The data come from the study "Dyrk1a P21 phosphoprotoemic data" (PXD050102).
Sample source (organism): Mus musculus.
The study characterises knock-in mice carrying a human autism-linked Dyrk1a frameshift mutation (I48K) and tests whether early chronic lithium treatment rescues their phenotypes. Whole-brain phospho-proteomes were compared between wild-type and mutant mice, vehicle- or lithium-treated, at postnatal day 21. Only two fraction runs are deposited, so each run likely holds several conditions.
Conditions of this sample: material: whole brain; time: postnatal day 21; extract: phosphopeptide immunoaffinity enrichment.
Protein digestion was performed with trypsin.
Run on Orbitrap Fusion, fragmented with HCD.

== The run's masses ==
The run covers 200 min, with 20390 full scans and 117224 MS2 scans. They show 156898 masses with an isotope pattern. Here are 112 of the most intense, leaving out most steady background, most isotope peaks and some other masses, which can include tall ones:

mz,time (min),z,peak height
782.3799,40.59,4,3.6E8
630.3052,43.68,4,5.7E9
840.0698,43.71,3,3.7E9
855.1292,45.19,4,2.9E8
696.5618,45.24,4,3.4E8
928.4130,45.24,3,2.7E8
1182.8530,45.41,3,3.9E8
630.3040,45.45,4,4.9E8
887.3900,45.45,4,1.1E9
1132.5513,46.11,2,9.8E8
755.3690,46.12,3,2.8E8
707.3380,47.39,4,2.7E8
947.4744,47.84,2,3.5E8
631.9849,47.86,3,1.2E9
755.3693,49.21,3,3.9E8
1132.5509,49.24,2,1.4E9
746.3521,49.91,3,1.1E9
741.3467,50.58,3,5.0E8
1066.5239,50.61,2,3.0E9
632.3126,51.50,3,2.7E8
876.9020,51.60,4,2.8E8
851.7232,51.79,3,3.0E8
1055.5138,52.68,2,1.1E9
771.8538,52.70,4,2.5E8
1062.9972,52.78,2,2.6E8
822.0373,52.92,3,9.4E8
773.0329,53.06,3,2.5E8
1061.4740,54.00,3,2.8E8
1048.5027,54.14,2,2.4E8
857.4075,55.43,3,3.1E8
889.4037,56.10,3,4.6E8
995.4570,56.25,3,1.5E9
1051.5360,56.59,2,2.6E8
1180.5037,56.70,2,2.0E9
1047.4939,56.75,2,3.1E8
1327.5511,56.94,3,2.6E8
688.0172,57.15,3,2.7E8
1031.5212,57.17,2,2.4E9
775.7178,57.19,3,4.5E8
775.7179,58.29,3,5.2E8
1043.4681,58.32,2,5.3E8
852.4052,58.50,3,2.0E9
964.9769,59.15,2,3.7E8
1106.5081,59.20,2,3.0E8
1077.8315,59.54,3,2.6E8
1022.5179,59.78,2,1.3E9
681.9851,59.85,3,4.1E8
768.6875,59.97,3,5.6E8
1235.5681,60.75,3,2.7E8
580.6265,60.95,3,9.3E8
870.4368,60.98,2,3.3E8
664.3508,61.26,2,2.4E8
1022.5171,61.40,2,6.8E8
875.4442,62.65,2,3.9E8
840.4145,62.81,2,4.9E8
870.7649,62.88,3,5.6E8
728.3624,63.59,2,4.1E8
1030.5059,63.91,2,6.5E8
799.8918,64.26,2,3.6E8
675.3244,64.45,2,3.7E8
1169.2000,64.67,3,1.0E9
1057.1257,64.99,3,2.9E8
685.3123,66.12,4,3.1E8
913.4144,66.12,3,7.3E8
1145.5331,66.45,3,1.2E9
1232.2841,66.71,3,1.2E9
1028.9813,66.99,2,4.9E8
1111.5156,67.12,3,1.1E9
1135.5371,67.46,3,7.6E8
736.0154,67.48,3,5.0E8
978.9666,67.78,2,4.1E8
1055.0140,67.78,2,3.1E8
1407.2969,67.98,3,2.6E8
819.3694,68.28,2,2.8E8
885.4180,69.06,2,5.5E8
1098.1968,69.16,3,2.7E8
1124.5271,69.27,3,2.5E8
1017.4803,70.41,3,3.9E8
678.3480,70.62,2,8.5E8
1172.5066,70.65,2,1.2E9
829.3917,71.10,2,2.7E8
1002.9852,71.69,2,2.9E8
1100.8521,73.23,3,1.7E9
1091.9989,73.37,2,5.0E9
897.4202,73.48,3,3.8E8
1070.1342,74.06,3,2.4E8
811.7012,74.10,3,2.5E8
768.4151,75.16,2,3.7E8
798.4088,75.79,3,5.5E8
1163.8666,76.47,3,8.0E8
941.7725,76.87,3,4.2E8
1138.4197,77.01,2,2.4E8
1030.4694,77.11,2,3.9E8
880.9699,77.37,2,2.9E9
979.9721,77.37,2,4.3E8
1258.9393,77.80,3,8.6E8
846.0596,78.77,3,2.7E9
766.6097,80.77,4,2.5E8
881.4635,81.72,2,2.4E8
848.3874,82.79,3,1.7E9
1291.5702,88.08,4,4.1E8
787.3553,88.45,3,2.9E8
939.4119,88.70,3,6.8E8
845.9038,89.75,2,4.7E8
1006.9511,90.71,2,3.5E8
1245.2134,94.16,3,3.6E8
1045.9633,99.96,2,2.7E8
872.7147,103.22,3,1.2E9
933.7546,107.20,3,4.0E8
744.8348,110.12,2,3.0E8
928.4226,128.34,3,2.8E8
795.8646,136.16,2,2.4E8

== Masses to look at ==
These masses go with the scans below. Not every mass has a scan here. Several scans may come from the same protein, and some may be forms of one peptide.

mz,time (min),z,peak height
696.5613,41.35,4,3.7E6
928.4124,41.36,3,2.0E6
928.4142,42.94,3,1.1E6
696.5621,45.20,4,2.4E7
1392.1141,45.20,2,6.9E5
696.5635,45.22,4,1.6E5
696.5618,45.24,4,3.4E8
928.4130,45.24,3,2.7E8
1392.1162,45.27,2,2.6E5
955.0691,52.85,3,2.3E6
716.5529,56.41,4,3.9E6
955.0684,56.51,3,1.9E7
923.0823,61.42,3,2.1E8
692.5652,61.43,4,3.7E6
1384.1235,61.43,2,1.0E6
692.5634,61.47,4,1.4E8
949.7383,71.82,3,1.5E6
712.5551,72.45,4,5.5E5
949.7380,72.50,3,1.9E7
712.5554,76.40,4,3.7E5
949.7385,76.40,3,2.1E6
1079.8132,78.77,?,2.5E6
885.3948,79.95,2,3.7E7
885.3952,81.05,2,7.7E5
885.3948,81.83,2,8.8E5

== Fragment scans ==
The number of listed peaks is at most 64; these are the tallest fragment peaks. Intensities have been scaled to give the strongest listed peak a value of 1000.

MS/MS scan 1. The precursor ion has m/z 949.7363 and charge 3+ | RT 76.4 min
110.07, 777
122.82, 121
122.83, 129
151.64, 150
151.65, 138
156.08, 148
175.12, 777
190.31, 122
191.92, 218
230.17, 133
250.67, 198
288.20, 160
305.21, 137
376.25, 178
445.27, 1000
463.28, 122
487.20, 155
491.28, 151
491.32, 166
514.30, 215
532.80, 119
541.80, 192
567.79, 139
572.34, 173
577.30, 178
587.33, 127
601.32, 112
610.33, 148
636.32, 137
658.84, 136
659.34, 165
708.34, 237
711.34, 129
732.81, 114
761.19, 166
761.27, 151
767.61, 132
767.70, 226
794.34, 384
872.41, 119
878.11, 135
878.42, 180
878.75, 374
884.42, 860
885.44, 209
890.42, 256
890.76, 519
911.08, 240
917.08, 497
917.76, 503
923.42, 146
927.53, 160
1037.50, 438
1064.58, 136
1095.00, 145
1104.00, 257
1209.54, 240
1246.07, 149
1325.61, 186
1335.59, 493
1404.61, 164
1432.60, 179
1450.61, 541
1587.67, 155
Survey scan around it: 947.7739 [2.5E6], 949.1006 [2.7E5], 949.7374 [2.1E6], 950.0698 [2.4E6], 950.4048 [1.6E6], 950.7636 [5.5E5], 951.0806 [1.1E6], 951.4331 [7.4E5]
Best match: (+304.21)-AS(+79.97)PALGSGHHDGS(+79.97)GDSLEMSSLDR (98%)
Protein: Mitochondrial import receptor subunit TOM70 (Tomm70, Q9CZW5)
Fragment matches:
m/z 445.27: b2-H3PO4
m/z 175.12: y1
m/z 110.07: immonium H
m/z 1450.61: y14-H3PO4
m/z 917.08: prec-H3PO4+++
m/z 1335.59: y13-H3PO4
m/z 1037.50: y9
m/z 794.34: y15-H3PO4++
m/z 1104.00: y22-H3PO4++
m/z 1209.54: y11
m/z 708.34: y6
m/z 577.30: y5
m/z 376.25: b1
m/z 659.34: b11-H3PO4++ 13C
m/z 927.53: b8-H3PO4
m/z 1587.67: y15-H3PO4
m/z 305.21: intact tag
m/z 1064.58: b9-H3PO4
m/z 658.84: b11-H3PO4++
m/z 711.34: b4
m/z 532.80: b9-H3PO4++
m/z 601.32: b10-H3PO4++

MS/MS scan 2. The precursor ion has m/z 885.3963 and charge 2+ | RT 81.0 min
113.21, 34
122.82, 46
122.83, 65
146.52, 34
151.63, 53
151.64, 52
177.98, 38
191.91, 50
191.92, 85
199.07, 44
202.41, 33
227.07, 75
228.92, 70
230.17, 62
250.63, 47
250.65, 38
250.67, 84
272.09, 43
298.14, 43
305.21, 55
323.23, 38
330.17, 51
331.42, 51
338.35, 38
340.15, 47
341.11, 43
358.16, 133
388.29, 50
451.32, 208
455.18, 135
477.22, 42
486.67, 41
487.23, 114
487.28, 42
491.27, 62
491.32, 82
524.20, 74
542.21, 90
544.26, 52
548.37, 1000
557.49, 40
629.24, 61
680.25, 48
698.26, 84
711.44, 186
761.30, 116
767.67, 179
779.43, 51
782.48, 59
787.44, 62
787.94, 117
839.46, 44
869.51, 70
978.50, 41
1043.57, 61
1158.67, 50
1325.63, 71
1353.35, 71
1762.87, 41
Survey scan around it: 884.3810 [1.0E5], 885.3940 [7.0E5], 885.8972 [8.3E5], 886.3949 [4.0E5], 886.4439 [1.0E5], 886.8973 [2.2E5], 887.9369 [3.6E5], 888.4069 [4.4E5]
Best match: (+42.01)-S(+79.97)DLDSSSSSAYPK(+304.21) (40%); else (+42.01)-SDLDS(+79.97)SSSSAYPK(+304.21) (40%); else (+42.01)-SDLDSS(+79.97)SSSAYPK(+304.21) (15%)
Protein: ATP-dependent 6-phosphofructokinase, platelet type (Pfkp, Q9WUA3)
Fragment matches, taking the likeliest candidate:
m/z 548.37: y2
m/z 451.32: y1
m/z 711.44: y3
m/z 455.18: b4-H3PO4
m/z 542.21: b5-H3PO4
m/z 227.07: b2-H3PO4
m/z 869.51: y5
m/z 1043.57: y7
m/z 629.24: b6-H3PO4
m/z 782.48: y4
m/z 305.21: intact tag
m/z 340.15: b3-H3PO4

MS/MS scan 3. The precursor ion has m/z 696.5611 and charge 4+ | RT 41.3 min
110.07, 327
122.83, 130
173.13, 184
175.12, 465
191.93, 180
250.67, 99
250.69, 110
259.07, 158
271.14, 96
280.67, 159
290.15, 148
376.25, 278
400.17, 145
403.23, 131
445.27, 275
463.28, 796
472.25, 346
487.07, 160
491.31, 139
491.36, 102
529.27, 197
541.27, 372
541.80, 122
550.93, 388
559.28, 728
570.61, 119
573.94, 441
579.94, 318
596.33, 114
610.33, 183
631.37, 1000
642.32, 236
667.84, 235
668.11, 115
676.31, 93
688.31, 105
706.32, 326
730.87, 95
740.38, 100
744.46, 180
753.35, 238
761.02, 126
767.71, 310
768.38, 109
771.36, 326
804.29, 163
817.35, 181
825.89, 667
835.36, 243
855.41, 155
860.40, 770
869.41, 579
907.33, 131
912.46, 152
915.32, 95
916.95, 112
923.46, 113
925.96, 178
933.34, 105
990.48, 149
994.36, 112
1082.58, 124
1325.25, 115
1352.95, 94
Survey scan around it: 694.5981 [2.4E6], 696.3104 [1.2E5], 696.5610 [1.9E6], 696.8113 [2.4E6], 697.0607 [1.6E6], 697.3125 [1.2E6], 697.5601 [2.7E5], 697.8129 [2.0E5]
Best match: (+304.21)-ASPALGSGHHDGSGDSLEM(+15.99)SS(+79.97)LDR (98%)
Protein: Mitochondrial import receptor subunit TOM70 (Tomm70, Q9CZW5)
Fragment matches:
m/z 631.37: b4
m/z 463.28: b2
m/z 860.40: b16-H2O++
m/z 559.28: y5-H3PO4
m/z 825.89: b15++
m/z 869.41: b16++
m/z 175.12: y1
m/z 550.93: b15+++
m/z 472.25: y4-H3PO4
m/z 110.07: immonium H
m/z 706.32: y6-H3PO4
m/z 579.94: b16+++
m/z 376.25: b1
m/z 445.27: b2-H2O
m/z 835.36: y7-H3PO4
m/z 667.84: b11++
m/z 610.33: b10++
m/z 744.46: b5
m/z 925.96: b17++
m/z 804.29: y6
m/z 990.48: b18++
m/z 290.15: y2
m/z 403.23: y3
m/z 1082.58: b9
m/z 541.80: b9++
m/z 916.95: b17-H2O++
m/z 768.38: b14++
m/z 933.34: y7
m/z 730.87: b13-H2O++
m/z 915.32: y7-H2O

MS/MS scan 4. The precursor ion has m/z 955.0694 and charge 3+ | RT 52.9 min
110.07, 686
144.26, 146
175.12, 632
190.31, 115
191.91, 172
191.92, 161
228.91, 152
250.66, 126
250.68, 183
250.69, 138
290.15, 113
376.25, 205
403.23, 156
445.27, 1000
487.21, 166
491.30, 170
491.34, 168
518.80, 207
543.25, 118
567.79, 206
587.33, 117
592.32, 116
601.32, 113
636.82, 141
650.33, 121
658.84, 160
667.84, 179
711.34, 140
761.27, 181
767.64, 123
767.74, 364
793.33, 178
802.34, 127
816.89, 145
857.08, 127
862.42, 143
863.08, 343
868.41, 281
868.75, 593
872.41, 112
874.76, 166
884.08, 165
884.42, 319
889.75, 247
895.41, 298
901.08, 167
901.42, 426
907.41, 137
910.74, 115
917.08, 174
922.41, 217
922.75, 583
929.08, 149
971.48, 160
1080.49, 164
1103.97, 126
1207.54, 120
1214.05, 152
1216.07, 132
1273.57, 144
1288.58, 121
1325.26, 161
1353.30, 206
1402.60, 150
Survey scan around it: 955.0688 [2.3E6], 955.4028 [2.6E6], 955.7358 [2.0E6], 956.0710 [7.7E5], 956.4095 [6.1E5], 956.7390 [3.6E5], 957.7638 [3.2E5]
Best match: (+304.21)-AS(+79.97)PALGSGHHDGSGDSLEM(+15.99)SS(+79.97)LDR (40%); else (+304.21)-AS(+79.97)PALGSGHHDGSGDS(+79.97)LEM(+15.99)SSLDR (35%); else (+304.21)-AS(+79.97)PALGSGHHDGSGDSLEM(+15.99)S(+79.97)SLDR (20%)
Protein: Mitochondrial import receptor subunit TOM70 (Tomm70, Q9CZW5)
Fragment matches, taking the likeliest candidate:
m/z 445.27: b2-H3PO4
m/z 110.07: immonium H
m/z 175.12: y1
m/z 922.75: prec-H3PO4+++ 13C
m/z 922.41: prec-H3PO4+++
m/z 376.25: b1
m/z 658.84: b11-H3PO4++
m/z 403.23: y3
m/z 816.89: b15-H3PO4++
m/z 711.34: b4
m/z 802.34: y15-H3PO4++
m/z 1103.97: b19++
m/z 1207.54: y11-H3PO4
m/z 543.25: b2
m/z 290.15: y2
m/z 601.32: b10-H3PO4++

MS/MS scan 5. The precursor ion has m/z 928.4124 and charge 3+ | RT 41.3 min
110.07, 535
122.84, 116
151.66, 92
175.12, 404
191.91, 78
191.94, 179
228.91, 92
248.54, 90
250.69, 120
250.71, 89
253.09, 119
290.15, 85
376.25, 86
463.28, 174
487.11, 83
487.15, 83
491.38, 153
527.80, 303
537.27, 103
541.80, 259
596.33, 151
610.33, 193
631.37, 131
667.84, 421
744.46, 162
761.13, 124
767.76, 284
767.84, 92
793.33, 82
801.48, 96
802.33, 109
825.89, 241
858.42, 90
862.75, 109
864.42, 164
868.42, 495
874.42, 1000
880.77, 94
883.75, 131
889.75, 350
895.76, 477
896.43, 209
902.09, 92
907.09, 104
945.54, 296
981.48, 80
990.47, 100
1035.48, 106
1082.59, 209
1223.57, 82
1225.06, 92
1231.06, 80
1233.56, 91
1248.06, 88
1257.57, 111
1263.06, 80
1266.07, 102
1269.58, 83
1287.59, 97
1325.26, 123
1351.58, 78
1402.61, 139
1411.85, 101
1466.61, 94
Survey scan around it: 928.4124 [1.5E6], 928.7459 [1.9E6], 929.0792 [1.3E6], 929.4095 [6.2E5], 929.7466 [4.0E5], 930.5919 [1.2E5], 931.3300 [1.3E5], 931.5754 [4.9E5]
Best match: (+304.21)-ASPALGSGHHDGSGDSLEM(+15.99)S(+79.97)SLDR (45%); else (+304.21)-ASPALGSGHHDGSGDSLEM(+15.99)SS(+79.97)LDR (35%); else (+304.21)-ASPALGSGHHDGSGDS(+79.97)LEM(+15.99)SSLDR (20%)
Protein: Mitochondrial import receptor subunit TOM70 (Tomm70, Q9CZW5)
Fragment matches, taking the likeliest candidate:
m/z 110.07: immonium H
m/z 895.76: prec-H3PO4+++
m/z 667.84: b11++
m/z 175.12: y1
m/z 945.54: b8
m/z 541.80: b9++
m/z 825.89: b15++
m/z 1082.59: b9
m/z 610.33: b10++
m/z 463.28: b2
m/z 744.46: b5
m/z 631.37: b4
m/z 802.33: y15-H3PO4++
m/z 1035.48: y9-H3PO4
m/z 907.09: prec-CH4SO+++
m/z 990.47: b18++
m/z 801.48: b6
m/z 1466.61: y14-H3PO4
m/z 376.25: b1
m/z 290.15: y2
m/z 981.48: b18-H2O++
m/z 1351.58: y13-H3PO4

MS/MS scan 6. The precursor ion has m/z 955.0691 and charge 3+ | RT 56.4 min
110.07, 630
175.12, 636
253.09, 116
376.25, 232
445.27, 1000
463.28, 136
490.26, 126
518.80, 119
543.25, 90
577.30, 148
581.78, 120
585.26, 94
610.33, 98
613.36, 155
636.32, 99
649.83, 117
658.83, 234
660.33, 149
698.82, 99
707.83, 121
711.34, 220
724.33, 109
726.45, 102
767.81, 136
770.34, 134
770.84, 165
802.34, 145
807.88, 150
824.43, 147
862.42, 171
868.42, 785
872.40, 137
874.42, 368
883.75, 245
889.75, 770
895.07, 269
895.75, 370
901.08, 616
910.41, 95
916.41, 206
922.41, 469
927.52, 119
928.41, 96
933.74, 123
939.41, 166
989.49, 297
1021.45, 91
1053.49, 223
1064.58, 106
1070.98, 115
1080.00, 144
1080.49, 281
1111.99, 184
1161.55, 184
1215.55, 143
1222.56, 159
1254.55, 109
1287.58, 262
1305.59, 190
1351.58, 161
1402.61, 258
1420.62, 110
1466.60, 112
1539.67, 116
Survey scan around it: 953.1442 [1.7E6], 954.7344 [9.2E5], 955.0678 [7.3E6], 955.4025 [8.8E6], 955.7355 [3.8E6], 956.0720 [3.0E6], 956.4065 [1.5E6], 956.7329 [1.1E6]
Relative to scan 3, this peptide measures about 79.97 Da heavier. The peaks in common include that scan's b1 and y1. Shifted by that mass, divided by the ion's charge: that scan's b2 to 543.25, b4 to 711.34, b5 to 824.43, b9++ to 581.78, b11++ to 707.83.
Best match: (+304.21)-AS(+79.97)PALGSGHHDGS(+79.97)GDSLEM(+15.99)SSLDR (98%)
Protein: Mitochondrial import receptor subunit TOM70 (Tomm70, Q9CZW5)
Fragment matches:
m/z 445.27: b2-H3PO4
m/z 175.12: y1
m/z 110.07: immonium H
m/z 922.41: prec-H3PO4+++
m/z 989.49: y9-CH4SO
m/z 658.83: b11-H3PO4++
m/z 376.25: b1
m/z 1053.49: y9
m/z 711.34: b4
m/z 1111.99: y22-H3PO4++
m/z 770.84: b13-H3PO4++
m/z 1351.58: y13-H3PO4
m/z 613.36: b4-H3PO4
m/z 660.33: y6-CH4SO
m/z 577.30: y5
m/z 824.43: b5
m/z 802.34: y15-H3PO4++
m/z 490.26: y4
m/z 933.74: prec-CH4SO+++
m/z 707.83: b11++
m/z 581.78: b9++
m/z 927.52: b8-H3PO4
m/z 253.09: int HD
m/z 1466.60: y14-H3PO4
m/z 724.33: y6
m/z 1064.58: b9-H3PO4
m/z 726.45: b5-H3PO4
m/z 698.82: b11-H2O++
m/z 1021.45: b18-H3PO4++
m/z 543.25: b2

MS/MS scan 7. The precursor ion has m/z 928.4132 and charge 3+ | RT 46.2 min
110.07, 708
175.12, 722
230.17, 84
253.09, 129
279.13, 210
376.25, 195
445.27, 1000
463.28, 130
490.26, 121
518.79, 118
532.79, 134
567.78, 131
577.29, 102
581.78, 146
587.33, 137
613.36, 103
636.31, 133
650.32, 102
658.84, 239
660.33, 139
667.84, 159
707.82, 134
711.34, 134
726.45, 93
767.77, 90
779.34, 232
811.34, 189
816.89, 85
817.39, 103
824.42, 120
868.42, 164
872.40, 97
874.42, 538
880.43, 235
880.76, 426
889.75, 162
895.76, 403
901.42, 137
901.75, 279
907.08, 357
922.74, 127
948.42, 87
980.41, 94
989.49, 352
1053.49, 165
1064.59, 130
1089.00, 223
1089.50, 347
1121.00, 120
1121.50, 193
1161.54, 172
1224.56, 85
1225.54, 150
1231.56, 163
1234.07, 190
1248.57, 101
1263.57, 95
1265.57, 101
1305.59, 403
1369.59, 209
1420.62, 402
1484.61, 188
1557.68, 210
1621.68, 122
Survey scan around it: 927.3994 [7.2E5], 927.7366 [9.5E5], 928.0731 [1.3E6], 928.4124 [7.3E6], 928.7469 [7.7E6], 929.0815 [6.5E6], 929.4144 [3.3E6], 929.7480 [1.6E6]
Relative to scan 6, this peptide measures about 79.97 Da lighter. Recurring here: scan 6's b4, b5, b9++, b11++, y1, y4, y5 and y9.
Best match: (+304.21)-AS(+79.97)PALGSGHHDGSGDSLEM(+15.99)SSLDR (99%)
Protein: Mitochondrial import receptor subunit TOM70 (Tomm70, Q9CZW5)
Fragment matches:
m/z 445.27: b2-H3PO4
m/z 175.12: y1
m/z 110.07: immonium H
m/z 895.76: prec-H3PO4+++
m/z 1305.59: y13-CH4SO
m/z 1420.62: y14-CH4SO
m/z 907.08: prec-CH4SO+++
m/z 989.49: y9-CH4SO
m/z 1089.50: y22-CH4SO++ 13C
m/z 658.84: b11-H3PO4++
m/z 779.34: y15-CH4SO++
m/z 1089.00: y22-CH4SO++
m/z 1557.68: y15-CH4SO
m/z 1369.59: y13
m/z 376.25: b1
m/z 1121.50: y22++ 13C
m/z 811.34: y15++
m/z 1484.61: y14
m/z 1161.54: y11-CH4SO
m/z 1053.49: y9
m/z 1225.54: y11
m/z 581.78: b9++
m/z 660.33: y6-CH4SO
m/z 532.79: b9-H3PO4++
m/z 707.82: b11++
m/z 711.34: b4
m/z 1064.59: b9-H3PO4
m/z 253.09: int HD
m/z 922.74: prec-NH3+++
m/z 1621.68: y15
m/z 490.26: y4
m/z 824.42: b5
m/z 1121.00: y22++
m/z 613.36: b4-H3PO4
m/z 817.39: b15-H3PO4++ 13C
m/z 577.29: y5
m/z 650.32: b10++
m/z 1248.57: y12-CH4SO
m/z 980.41: y19++
m/z 726.45: b5-H3PO4
m/z 948.42: y19-CH4SO++
m/z 816.89: b15-H3PO4++

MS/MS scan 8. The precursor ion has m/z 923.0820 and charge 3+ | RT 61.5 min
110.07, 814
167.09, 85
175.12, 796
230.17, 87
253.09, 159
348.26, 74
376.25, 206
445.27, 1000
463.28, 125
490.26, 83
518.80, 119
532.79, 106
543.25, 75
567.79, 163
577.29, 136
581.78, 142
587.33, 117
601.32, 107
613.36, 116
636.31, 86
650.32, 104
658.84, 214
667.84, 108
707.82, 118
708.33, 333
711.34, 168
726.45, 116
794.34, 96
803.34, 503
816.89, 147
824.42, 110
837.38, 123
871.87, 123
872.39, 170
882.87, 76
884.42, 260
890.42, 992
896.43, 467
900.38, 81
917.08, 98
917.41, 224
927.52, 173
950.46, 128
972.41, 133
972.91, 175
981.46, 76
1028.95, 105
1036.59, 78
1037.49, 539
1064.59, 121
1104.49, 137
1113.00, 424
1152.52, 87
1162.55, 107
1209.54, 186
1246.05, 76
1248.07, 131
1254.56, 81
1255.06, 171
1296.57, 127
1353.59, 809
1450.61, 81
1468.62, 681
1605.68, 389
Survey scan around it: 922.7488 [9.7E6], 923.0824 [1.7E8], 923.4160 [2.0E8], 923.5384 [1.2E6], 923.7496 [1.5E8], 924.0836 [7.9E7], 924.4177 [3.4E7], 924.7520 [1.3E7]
Compared with scan 1, the neutral mass is about 79.96 Da lighter. Recurring here: that scan's b1, b4, y1, y5, y6, y9 and y11.
Best match: (+304.21)-AS(+79.97)PALGSGHHDGSGDSLEMSSLDR (99%)
Protein: Mitochondrial import receptor subunit TOM70 (Tomm70, Q9CZW5)
Fragment matches:
m/z 445.27: b2-H3PO4
m/z 890.42: prec-H3PO4+++
m/z 110.07: immonium H
m/z 1353.59: y13
m/z 175.12: y1
m/z 1468.62: y14
m/z 1037.49: y9
m/z 803.34: y15++
m/z 1113.00: y22++
m/z 1605.68: y15
m/z 708.33: y6
m/z 917.41: prec-NH3+++
m/z 658.84: b11-H3PO4++
m/z 376.25: b1
m/z 1209.54: y11
m/z 972.91: y19++ 13C
m/z 927.52: b8-H3PO4
m/z 711.34: b4
m/z 253.09: int HD
m/z 816.89: b15-H3PO4++
m/z 581.78: b9++
m/z 1104.49: y22-NH3++
m/z 577.29: y5
m/z 972.41: y19++
m/z 1248.07: b23-H3PO4++
m/z 950.46: y8
m/z 1296.57: y12
m/z 871.87: y16++
m/z 837.38: y7
m/z 1064.59: b9-H3PO4
m/z 707.82: b11++
m/z 613.36: b4-H3PO4
m/z 726.45: b5-H3PO4
m/z 824.42: b5
m/z 601.32: b10-H3PO4++
m/z 1162.55: b9
m/z 532.79: b9-H3PO4++
m/z 1028.95: y20++
m/z 650.32: b10++
m/z 917.08: prec-H2O+++
m/z 794.34: y15-H2O++
m/z 1152.52: y10
m/z 490.26: y4
m/z 1450.61: y14-H2O
m/z 900.38: y17++
m/z 981.46: b18-H3PO4++
m/z 543.25: b2
m/z 348.26: a1

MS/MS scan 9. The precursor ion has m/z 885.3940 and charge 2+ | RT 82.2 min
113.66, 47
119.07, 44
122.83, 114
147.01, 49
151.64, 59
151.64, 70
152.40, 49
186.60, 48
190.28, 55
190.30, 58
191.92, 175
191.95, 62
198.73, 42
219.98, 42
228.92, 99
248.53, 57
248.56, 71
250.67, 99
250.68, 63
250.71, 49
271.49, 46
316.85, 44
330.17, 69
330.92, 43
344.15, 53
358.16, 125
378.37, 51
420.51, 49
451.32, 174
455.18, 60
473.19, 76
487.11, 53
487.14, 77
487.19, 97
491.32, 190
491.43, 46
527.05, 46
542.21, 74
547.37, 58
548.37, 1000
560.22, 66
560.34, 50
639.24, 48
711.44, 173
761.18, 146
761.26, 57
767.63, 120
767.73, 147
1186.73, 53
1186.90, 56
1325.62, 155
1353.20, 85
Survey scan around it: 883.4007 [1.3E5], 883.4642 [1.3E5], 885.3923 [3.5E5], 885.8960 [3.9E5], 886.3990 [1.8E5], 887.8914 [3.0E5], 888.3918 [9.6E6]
Best match: (+42.01)-SDLDSSSS(+79.97)SAYPK(+304.21) (25%); else (+42.01)-SDLDSSSSS(+79.97)AYPK(+304.21) (25%); else (+42.01)-SDLDSS(+79.97)SSSAYPK(+304.21) (25%); else (+42.01)-SDLDSSS(+79.97)SSAYPK(+304.21) (20%)
Protein: ATP-dependent 6-phosphofructokinase, platelet type (Pfkp, Q9WUA3)
Fragment matches, taking the likeliest candidate:
m/z 548.37: y2
m/z 451.32: y1
m/z 711.44: y3
m/z 358.16: b3
m/z 473.19: b4
m/z 542.21: b5-H2O
m/z 330.17: a3
m/z 560.22: b5
m/z 455.18: b4-H2O
m/z 344.15: int DLD

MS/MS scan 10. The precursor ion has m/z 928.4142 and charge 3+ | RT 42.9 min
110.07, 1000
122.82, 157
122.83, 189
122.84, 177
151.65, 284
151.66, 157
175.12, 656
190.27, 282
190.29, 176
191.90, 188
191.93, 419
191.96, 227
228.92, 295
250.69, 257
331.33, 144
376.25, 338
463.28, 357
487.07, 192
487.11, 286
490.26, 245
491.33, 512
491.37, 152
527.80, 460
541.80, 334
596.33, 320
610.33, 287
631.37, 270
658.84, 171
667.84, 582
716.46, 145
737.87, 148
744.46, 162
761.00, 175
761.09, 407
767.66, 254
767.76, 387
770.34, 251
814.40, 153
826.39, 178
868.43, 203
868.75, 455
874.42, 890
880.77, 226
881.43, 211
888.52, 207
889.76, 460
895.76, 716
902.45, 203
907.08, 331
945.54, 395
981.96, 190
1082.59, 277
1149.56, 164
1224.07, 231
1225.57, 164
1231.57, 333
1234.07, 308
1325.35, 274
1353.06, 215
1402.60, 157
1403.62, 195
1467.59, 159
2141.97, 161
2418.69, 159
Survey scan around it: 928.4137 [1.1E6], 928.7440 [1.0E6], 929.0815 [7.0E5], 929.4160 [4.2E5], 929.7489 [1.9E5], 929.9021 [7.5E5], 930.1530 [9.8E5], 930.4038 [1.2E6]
Best match: (+304.21)-ASPALGSGHHDGSGDS(+79.97)LEM(+15.99)SSLDR (40%); else (+304.21)-ASPALGSGHHDGSGDSLEM(+15.99)S(+79.97)SLDR (30%); else (+304.21)-ASPALGSGHHDGS(+79.97)GDSLEM(+15.99)SSLDR (15%)
Protein: Mitochondrial import receptor subunit TOM70 (Tomm70, Q9CZW5)
Fragment matches, taking the likeliest candidate:
m/z 110.07: immonium H
m/z 895.76: prec-H3PO4+++
m/z 175.12: y1
m/z 667.84: b11++
m/z 945.54: b8
m/z 463.28: b2
m/z 376.25: b1
m/z 541.80: b9++
m/z 907.08: prec-CH4SO+++
m/z 610.33: b10++
m/z 1082.59: b9
m/z 631.37: b4
m/z 490.26: y4
m/z 888.52: b7
m/z 658.84: b11-H2O++
m/z 744.46: b5
m/z 716.46: a5

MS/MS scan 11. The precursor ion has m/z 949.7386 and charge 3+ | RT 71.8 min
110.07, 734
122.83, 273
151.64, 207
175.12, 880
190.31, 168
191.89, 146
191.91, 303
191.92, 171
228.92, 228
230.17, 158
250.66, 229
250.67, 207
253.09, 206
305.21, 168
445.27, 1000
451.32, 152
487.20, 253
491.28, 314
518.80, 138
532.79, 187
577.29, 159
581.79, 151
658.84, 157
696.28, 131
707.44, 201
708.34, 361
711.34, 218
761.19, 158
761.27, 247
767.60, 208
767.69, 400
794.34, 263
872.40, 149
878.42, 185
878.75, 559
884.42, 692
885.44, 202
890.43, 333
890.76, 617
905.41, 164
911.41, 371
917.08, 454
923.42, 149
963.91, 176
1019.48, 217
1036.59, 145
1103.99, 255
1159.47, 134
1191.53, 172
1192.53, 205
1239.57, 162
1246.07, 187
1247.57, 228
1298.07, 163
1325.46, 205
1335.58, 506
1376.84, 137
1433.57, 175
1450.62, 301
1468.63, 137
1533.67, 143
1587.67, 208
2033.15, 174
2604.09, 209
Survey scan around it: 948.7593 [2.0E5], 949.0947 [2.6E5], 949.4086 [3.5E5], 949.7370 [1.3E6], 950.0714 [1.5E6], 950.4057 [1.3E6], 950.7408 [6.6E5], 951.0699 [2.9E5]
Same precursor as scan 1, but 5 min earlier. A modification may sit on another residue here, which would move the fragments between the two sites. Recurring here: scan 1's b4, y1, y5 and y6.
Best match: (+304.21)-AS(+79.97)PALGSGHHDGSGDS(+79.97)LEMSSLDR (90%)
Protein: Mitochondrial import receptor subunit TOM70 (Tomm70, Q9CZW5)
Fragment matches:
m/z 445.27: b2-H3PO4
m/z 175.12: y1
m/z 110.07: immonium H
m/z 1335.58: y13-H3PO4
m/z 917.08: prec-H3PO4+++
m/z 708.34: y6
m/z 1450.62: y14-H3PO4
m/z 794.34: y15-H3PO4++
m/z 1103.99: y22-H3PO4++
m/z 711.34: b4
m/z 1019.48: y9-H3PO4
m/z 1587.67: y15-H3PO4
m/z 1192.53: y11-H3PO4 13C
m/z 532.79: b9-H3PO4++
m/z 1433.57: y13
m/z 1191.53: y11-H3PO4
m/z 305.21: intact tag
m/z 577.29: y5
m/z 658.84: b11-H3PO4++
m/z 581.79: b9++

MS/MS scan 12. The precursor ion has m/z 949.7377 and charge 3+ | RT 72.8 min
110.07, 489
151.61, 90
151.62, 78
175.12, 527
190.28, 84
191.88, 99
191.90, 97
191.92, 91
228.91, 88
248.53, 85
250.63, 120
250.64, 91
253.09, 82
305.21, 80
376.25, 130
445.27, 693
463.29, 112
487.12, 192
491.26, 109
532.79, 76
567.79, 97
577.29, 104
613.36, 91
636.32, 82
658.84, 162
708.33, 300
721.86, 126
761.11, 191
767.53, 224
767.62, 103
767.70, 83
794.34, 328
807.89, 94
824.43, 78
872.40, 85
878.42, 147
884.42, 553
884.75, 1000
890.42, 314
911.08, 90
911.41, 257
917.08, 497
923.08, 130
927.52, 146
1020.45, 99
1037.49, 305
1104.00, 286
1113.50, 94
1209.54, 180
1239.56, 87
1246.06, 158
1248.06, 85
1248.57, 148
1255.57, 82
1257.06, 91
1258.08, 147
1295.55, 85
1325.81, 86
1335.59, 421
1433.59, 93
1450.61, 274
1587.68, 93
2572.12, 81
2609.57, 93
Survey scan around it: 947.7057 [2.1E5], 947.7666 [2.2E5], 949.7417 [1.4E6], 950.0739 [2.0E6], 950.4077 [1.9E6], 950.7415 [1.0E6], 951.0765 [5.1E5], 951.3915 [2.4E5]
Same precursor as scan 11. A modification may sit on another residue here, which would move the fragments between the two sites. The peaks in common include that scan's y1, y5 and y6.
Best match: (+304.21)-AS(+79.97)PALGSGHHDGS(+79.97)GDSLEMSSLDR (99%)
Protein: Mitochondrial import receptor subunit TOM70 (Tomm70, Q9CZW5)
Fragment matches:
m/z 445.27: b2-H3PO4
m/z 175.12: y1
m/z 917.08: prec-H3PO4+++
m/z 110.07: immonium H
m/z 1335.59: y13-H3PO4
m/z 794.34: y15-H3PO4++
m/z 1037.49: y9
m/z 708.33: y6
m/z 1104.00: y22-H3PO4++
m/z 1450.61: y14-H3PO4
m/z 1209.54: y11
m/z 658.84: b11-H3PO4++
m/z 927.52: b8-H3PO4
m/z 376.25: b1
m/z 577.29: y5
m/z 1587.68: y15-H3PO4
m/z 613.36: b4-H3PO4
m/z 253.09: int HD
m/z 305.21: intact tag
m/z 824.43: b5
m/z 532.79: b9-H3PO4++

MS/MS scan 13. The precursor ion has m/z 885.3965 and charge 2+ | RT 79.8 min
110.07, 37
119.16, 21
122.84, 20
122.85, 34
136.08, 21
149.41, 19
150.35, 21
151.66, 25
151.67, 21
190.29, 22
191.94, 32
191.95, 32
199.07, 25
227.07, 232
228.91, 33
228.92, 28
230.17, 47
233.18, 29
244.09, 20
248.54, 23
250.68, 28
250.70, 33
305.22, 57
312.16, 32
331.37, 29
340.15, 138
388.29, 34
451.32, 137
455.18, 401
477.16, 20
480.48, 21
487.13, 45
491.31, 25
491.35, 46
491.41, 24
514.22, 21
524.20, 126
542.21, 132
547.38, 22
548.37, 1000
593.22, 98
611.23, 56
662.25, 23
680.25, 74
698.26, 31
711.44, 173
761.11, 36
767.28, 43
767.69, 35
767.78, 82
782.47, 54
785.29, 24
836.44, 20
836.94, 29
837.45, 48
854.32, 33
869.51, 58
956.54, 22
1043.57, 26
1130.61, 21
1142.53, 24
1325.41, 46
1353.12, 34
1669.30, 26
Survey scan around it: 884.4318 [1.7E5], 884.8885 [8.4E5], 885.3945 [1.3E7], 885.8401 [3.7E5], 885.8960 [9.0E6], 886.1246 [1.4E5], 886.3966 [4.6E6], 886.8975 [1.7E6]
Best match: (+42.01)-S(+79.97)DLDSSSSSAYPK(+304.21) (99%)
Protein: ATP-dependent 6-phosphofructokinase, platelet type (Pfkp, Q9WUA3)
Fragment matches:
m/z 548.37: y2
m/z 455.18: b4-H3PO4
m/z 227.07: b2-H3PO4
m/z 711.44: y3
m/z 340.15: b3-H3PO4
m/z 451.32: y1
m/z 542.21: b5-H3PO4
m/z 869.51: y5
m/z 305.22: intact tag
m/z 782.47: y4
m/z 1043.57: y7
m/z 956.54: y6
m/z 1130.61: y8
m/z 136.08: immonium Y

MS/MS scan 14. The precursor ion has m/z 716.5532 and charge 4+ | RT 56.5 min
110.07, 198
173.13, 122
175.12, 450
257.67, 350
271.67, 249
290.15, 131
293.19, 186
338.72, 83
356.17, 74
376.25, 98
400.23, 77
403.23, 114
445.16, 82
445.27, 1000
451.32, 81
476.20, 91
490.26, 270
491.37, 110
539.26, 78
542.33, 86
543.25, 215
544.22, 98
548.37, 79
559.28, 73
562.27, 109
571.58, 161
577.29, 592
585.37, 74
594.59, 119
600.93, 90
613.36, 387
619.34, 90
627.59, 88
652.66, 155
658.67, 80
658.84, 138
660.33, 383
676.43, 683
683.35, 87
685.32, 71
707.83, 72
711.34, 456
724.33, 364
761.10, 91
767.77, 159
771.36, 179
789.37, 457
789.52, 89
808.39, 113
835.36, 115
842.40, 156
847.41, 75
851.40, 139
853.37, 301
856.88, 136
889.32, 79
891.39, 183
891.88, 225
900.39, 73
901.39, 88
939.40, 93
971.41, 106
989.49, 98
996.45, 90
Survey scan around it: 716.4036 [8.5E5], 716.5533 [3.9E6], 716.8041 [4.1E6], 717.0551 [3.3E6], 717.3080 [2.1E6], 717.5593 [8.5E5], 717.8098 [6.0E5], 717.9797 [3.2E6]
Same neutral mass as scan 6, at another charge and at about the same time. Shared peaks include scan 6's b1, b2, b4, b11++, y1, y4, y5 and y6.
Best match: (+304.21)-AS(+79.97)PALGSGHHDGS(+79.97)GDSLEM(+15.99)SSLDR (65%); else (+304.21)-AS(+79.97)PALGSGHHDGSGDS(+79.97)LEM(+15.99)SSLDR (15%); else (+304.21)-AS(+79.97)PALGS(+79.97)GHHDGSGDSLEM(+15.99)SSLDR (15%)
Protein: Mitochondrial import receptor subunit TOM70 (Tomm70, Q9CZW5)
Fragment matches, taking the likeliest candidate:
m/z 445.27: b2-H3PO4
m/z 577.29: y5
m/z 789.37: y7-CH4SO
m/z 711.34: b4
m/z 175.12: y1
m/z 613.36: b4-H3PO4
m/z 660.33: y6-CH4SO
m/z 724.33: y6
m/z 853.37: y7
m/z 490.26: y4
m/z 543.25: b2
m/z 110.07: immonium H
m/z 658.84: b11-H3PO4++
m/z 856.88: b15-H3PO4++
m/z 290.15: y2
m/z 835.36: y7-H2O
m/z 403.23: y3
m/z 971.41: y19-H3PO4++
m/z 376.25: b1
m/z 989.49: y9-CH4SO
m/z 683.35: a4
m/z 542.33: b3-H3PO4
m/z 559.28: y5-H2O
m/z 900.39: b16-H3PO4++
m/z 707.83: b11++

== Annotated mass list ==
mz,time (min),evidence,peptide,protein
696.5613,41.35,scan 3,(+304.21)-ASPALGSGHHDGSGDSLEM(+15.99)SS(+79.97)LDR,Tomm70
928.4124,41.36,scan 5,(+304.21)-ASPALGSGHHDGSGDSLEM(+15.99)S(+79.97)SLDR (site uncertain),Tomm70
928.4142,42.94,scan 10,(+304.21)-ASPALGSGHHDGSGDS(+79.97)LEM(+15.99)SSLDR (site uncertain),Tomm70
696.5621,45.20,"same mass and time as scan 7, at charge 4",(+304.21)-AS(+79.97)PALGSGHHDGSGDSLEM(+15.99)SSLDR,Tomm70
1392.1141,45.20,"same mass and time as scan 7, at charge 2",(+304.21)-AS(+79.97)PALGSGHHDGSGDSLEM(+15.99)SSLDR,Tomm70
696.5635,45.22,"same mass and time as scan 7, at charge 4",(+304.21)-AS(+79.97)PALGSGHHDGSGDSLEM(+15.99)SSLDR,Tomm70
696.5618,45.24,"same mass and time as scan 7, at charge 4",(+304.21)-AS(+79.97)PALGSGHHDGSGDSLEM(+15.99)SSLDR,Tomm70
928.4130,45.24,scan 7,(+304.21)-AS(+79.97)PALGSGHHDGSGDSLEM(+15.99)SSLDR,Tomm70
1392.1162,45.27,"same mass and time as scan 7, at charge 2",(+304.21)-AS(+79.97)PALGSGHHDGSGDSLEM(+15.99)SSLDR,Tomm70
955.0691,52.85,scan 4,(+304.21)-AS(+79.97)PALGSGHHDGSGDSLEM(+15.99)SS(+79.97)LDR (site uncertain),Tomm70
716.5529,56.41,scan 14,(+304.21)-AS(+79.97)PALGSGHHDGS(+79.97)GDSLEM(+15.99)SSLDR (site uncertain),Tomm70
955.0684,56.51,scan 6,(+304.21)-AS(+79.97)PALGSGHHDGS(+79.97)GDSLEM(+15.99)SSLDR,Tomm70
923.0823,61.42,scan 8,(+304.21)-AS(+79.97)PALGSGHHDGSGDSLEMSSLDR,Tomm70
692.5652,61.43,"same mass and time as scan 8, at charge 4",(+304.21)-AS(+79.97)PALGSGHHDGSGDSLEMSSLDR,Tomm70
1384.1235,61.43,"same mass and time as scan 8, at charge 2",(+304.21)-AS(+79.97)PALGSGHHDGSGDSLEMSSLDR,Tomm70
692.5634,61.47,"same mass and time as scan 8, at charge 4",(+304.21)-AS(+79.97)PALGSGHHDGSGDSLEMSSLDR,Tomm70
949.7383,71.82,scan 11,(+304.21)-AS(+79.97)PALGSGHHDGSGDS(+79.97)LEMSSLDR,Tomm70
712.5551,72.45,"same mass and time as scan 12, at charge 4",(+304.21)-AS(+79.97)PALGSGHHDGS(+79.97)GDSLEMSSLDR,Tomm70
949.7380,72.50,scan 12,(+304.21)-AS(+79.97)PALGSGHHDGS(+79.97)GDSLEMSSLDR,Tomm70
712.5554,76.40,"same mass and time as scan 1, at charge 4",(+304.21)-AS(+79.97)PALGSGHHDGS(+79.97)GDSLEMSSLDR,Tomm70
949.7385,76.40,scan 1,(+304.21)-AS(+79.97)PALGSGHHDGS(+79.97)GDSLEMSSLDR,Tomm70
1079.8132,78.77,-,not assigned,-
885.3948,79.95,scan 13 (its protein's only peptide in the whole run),(+42.01)-S(+79.97)DLDSSSSSAYPK(+304.21),Pfkp (rests on one peptide)
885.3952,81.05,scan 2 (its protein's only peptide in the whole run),(+42.01)-S(+79.97)DLDSSSSSAYPK(+304.21) (site uncertain),Pfkp (rests on one peptide)
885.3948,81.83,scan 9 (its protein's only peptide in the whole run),(+42.01)-SDLDSSSS(+79.97)SAYPK(+304.21) (site uncertain),Pfkp (rests on one peptide)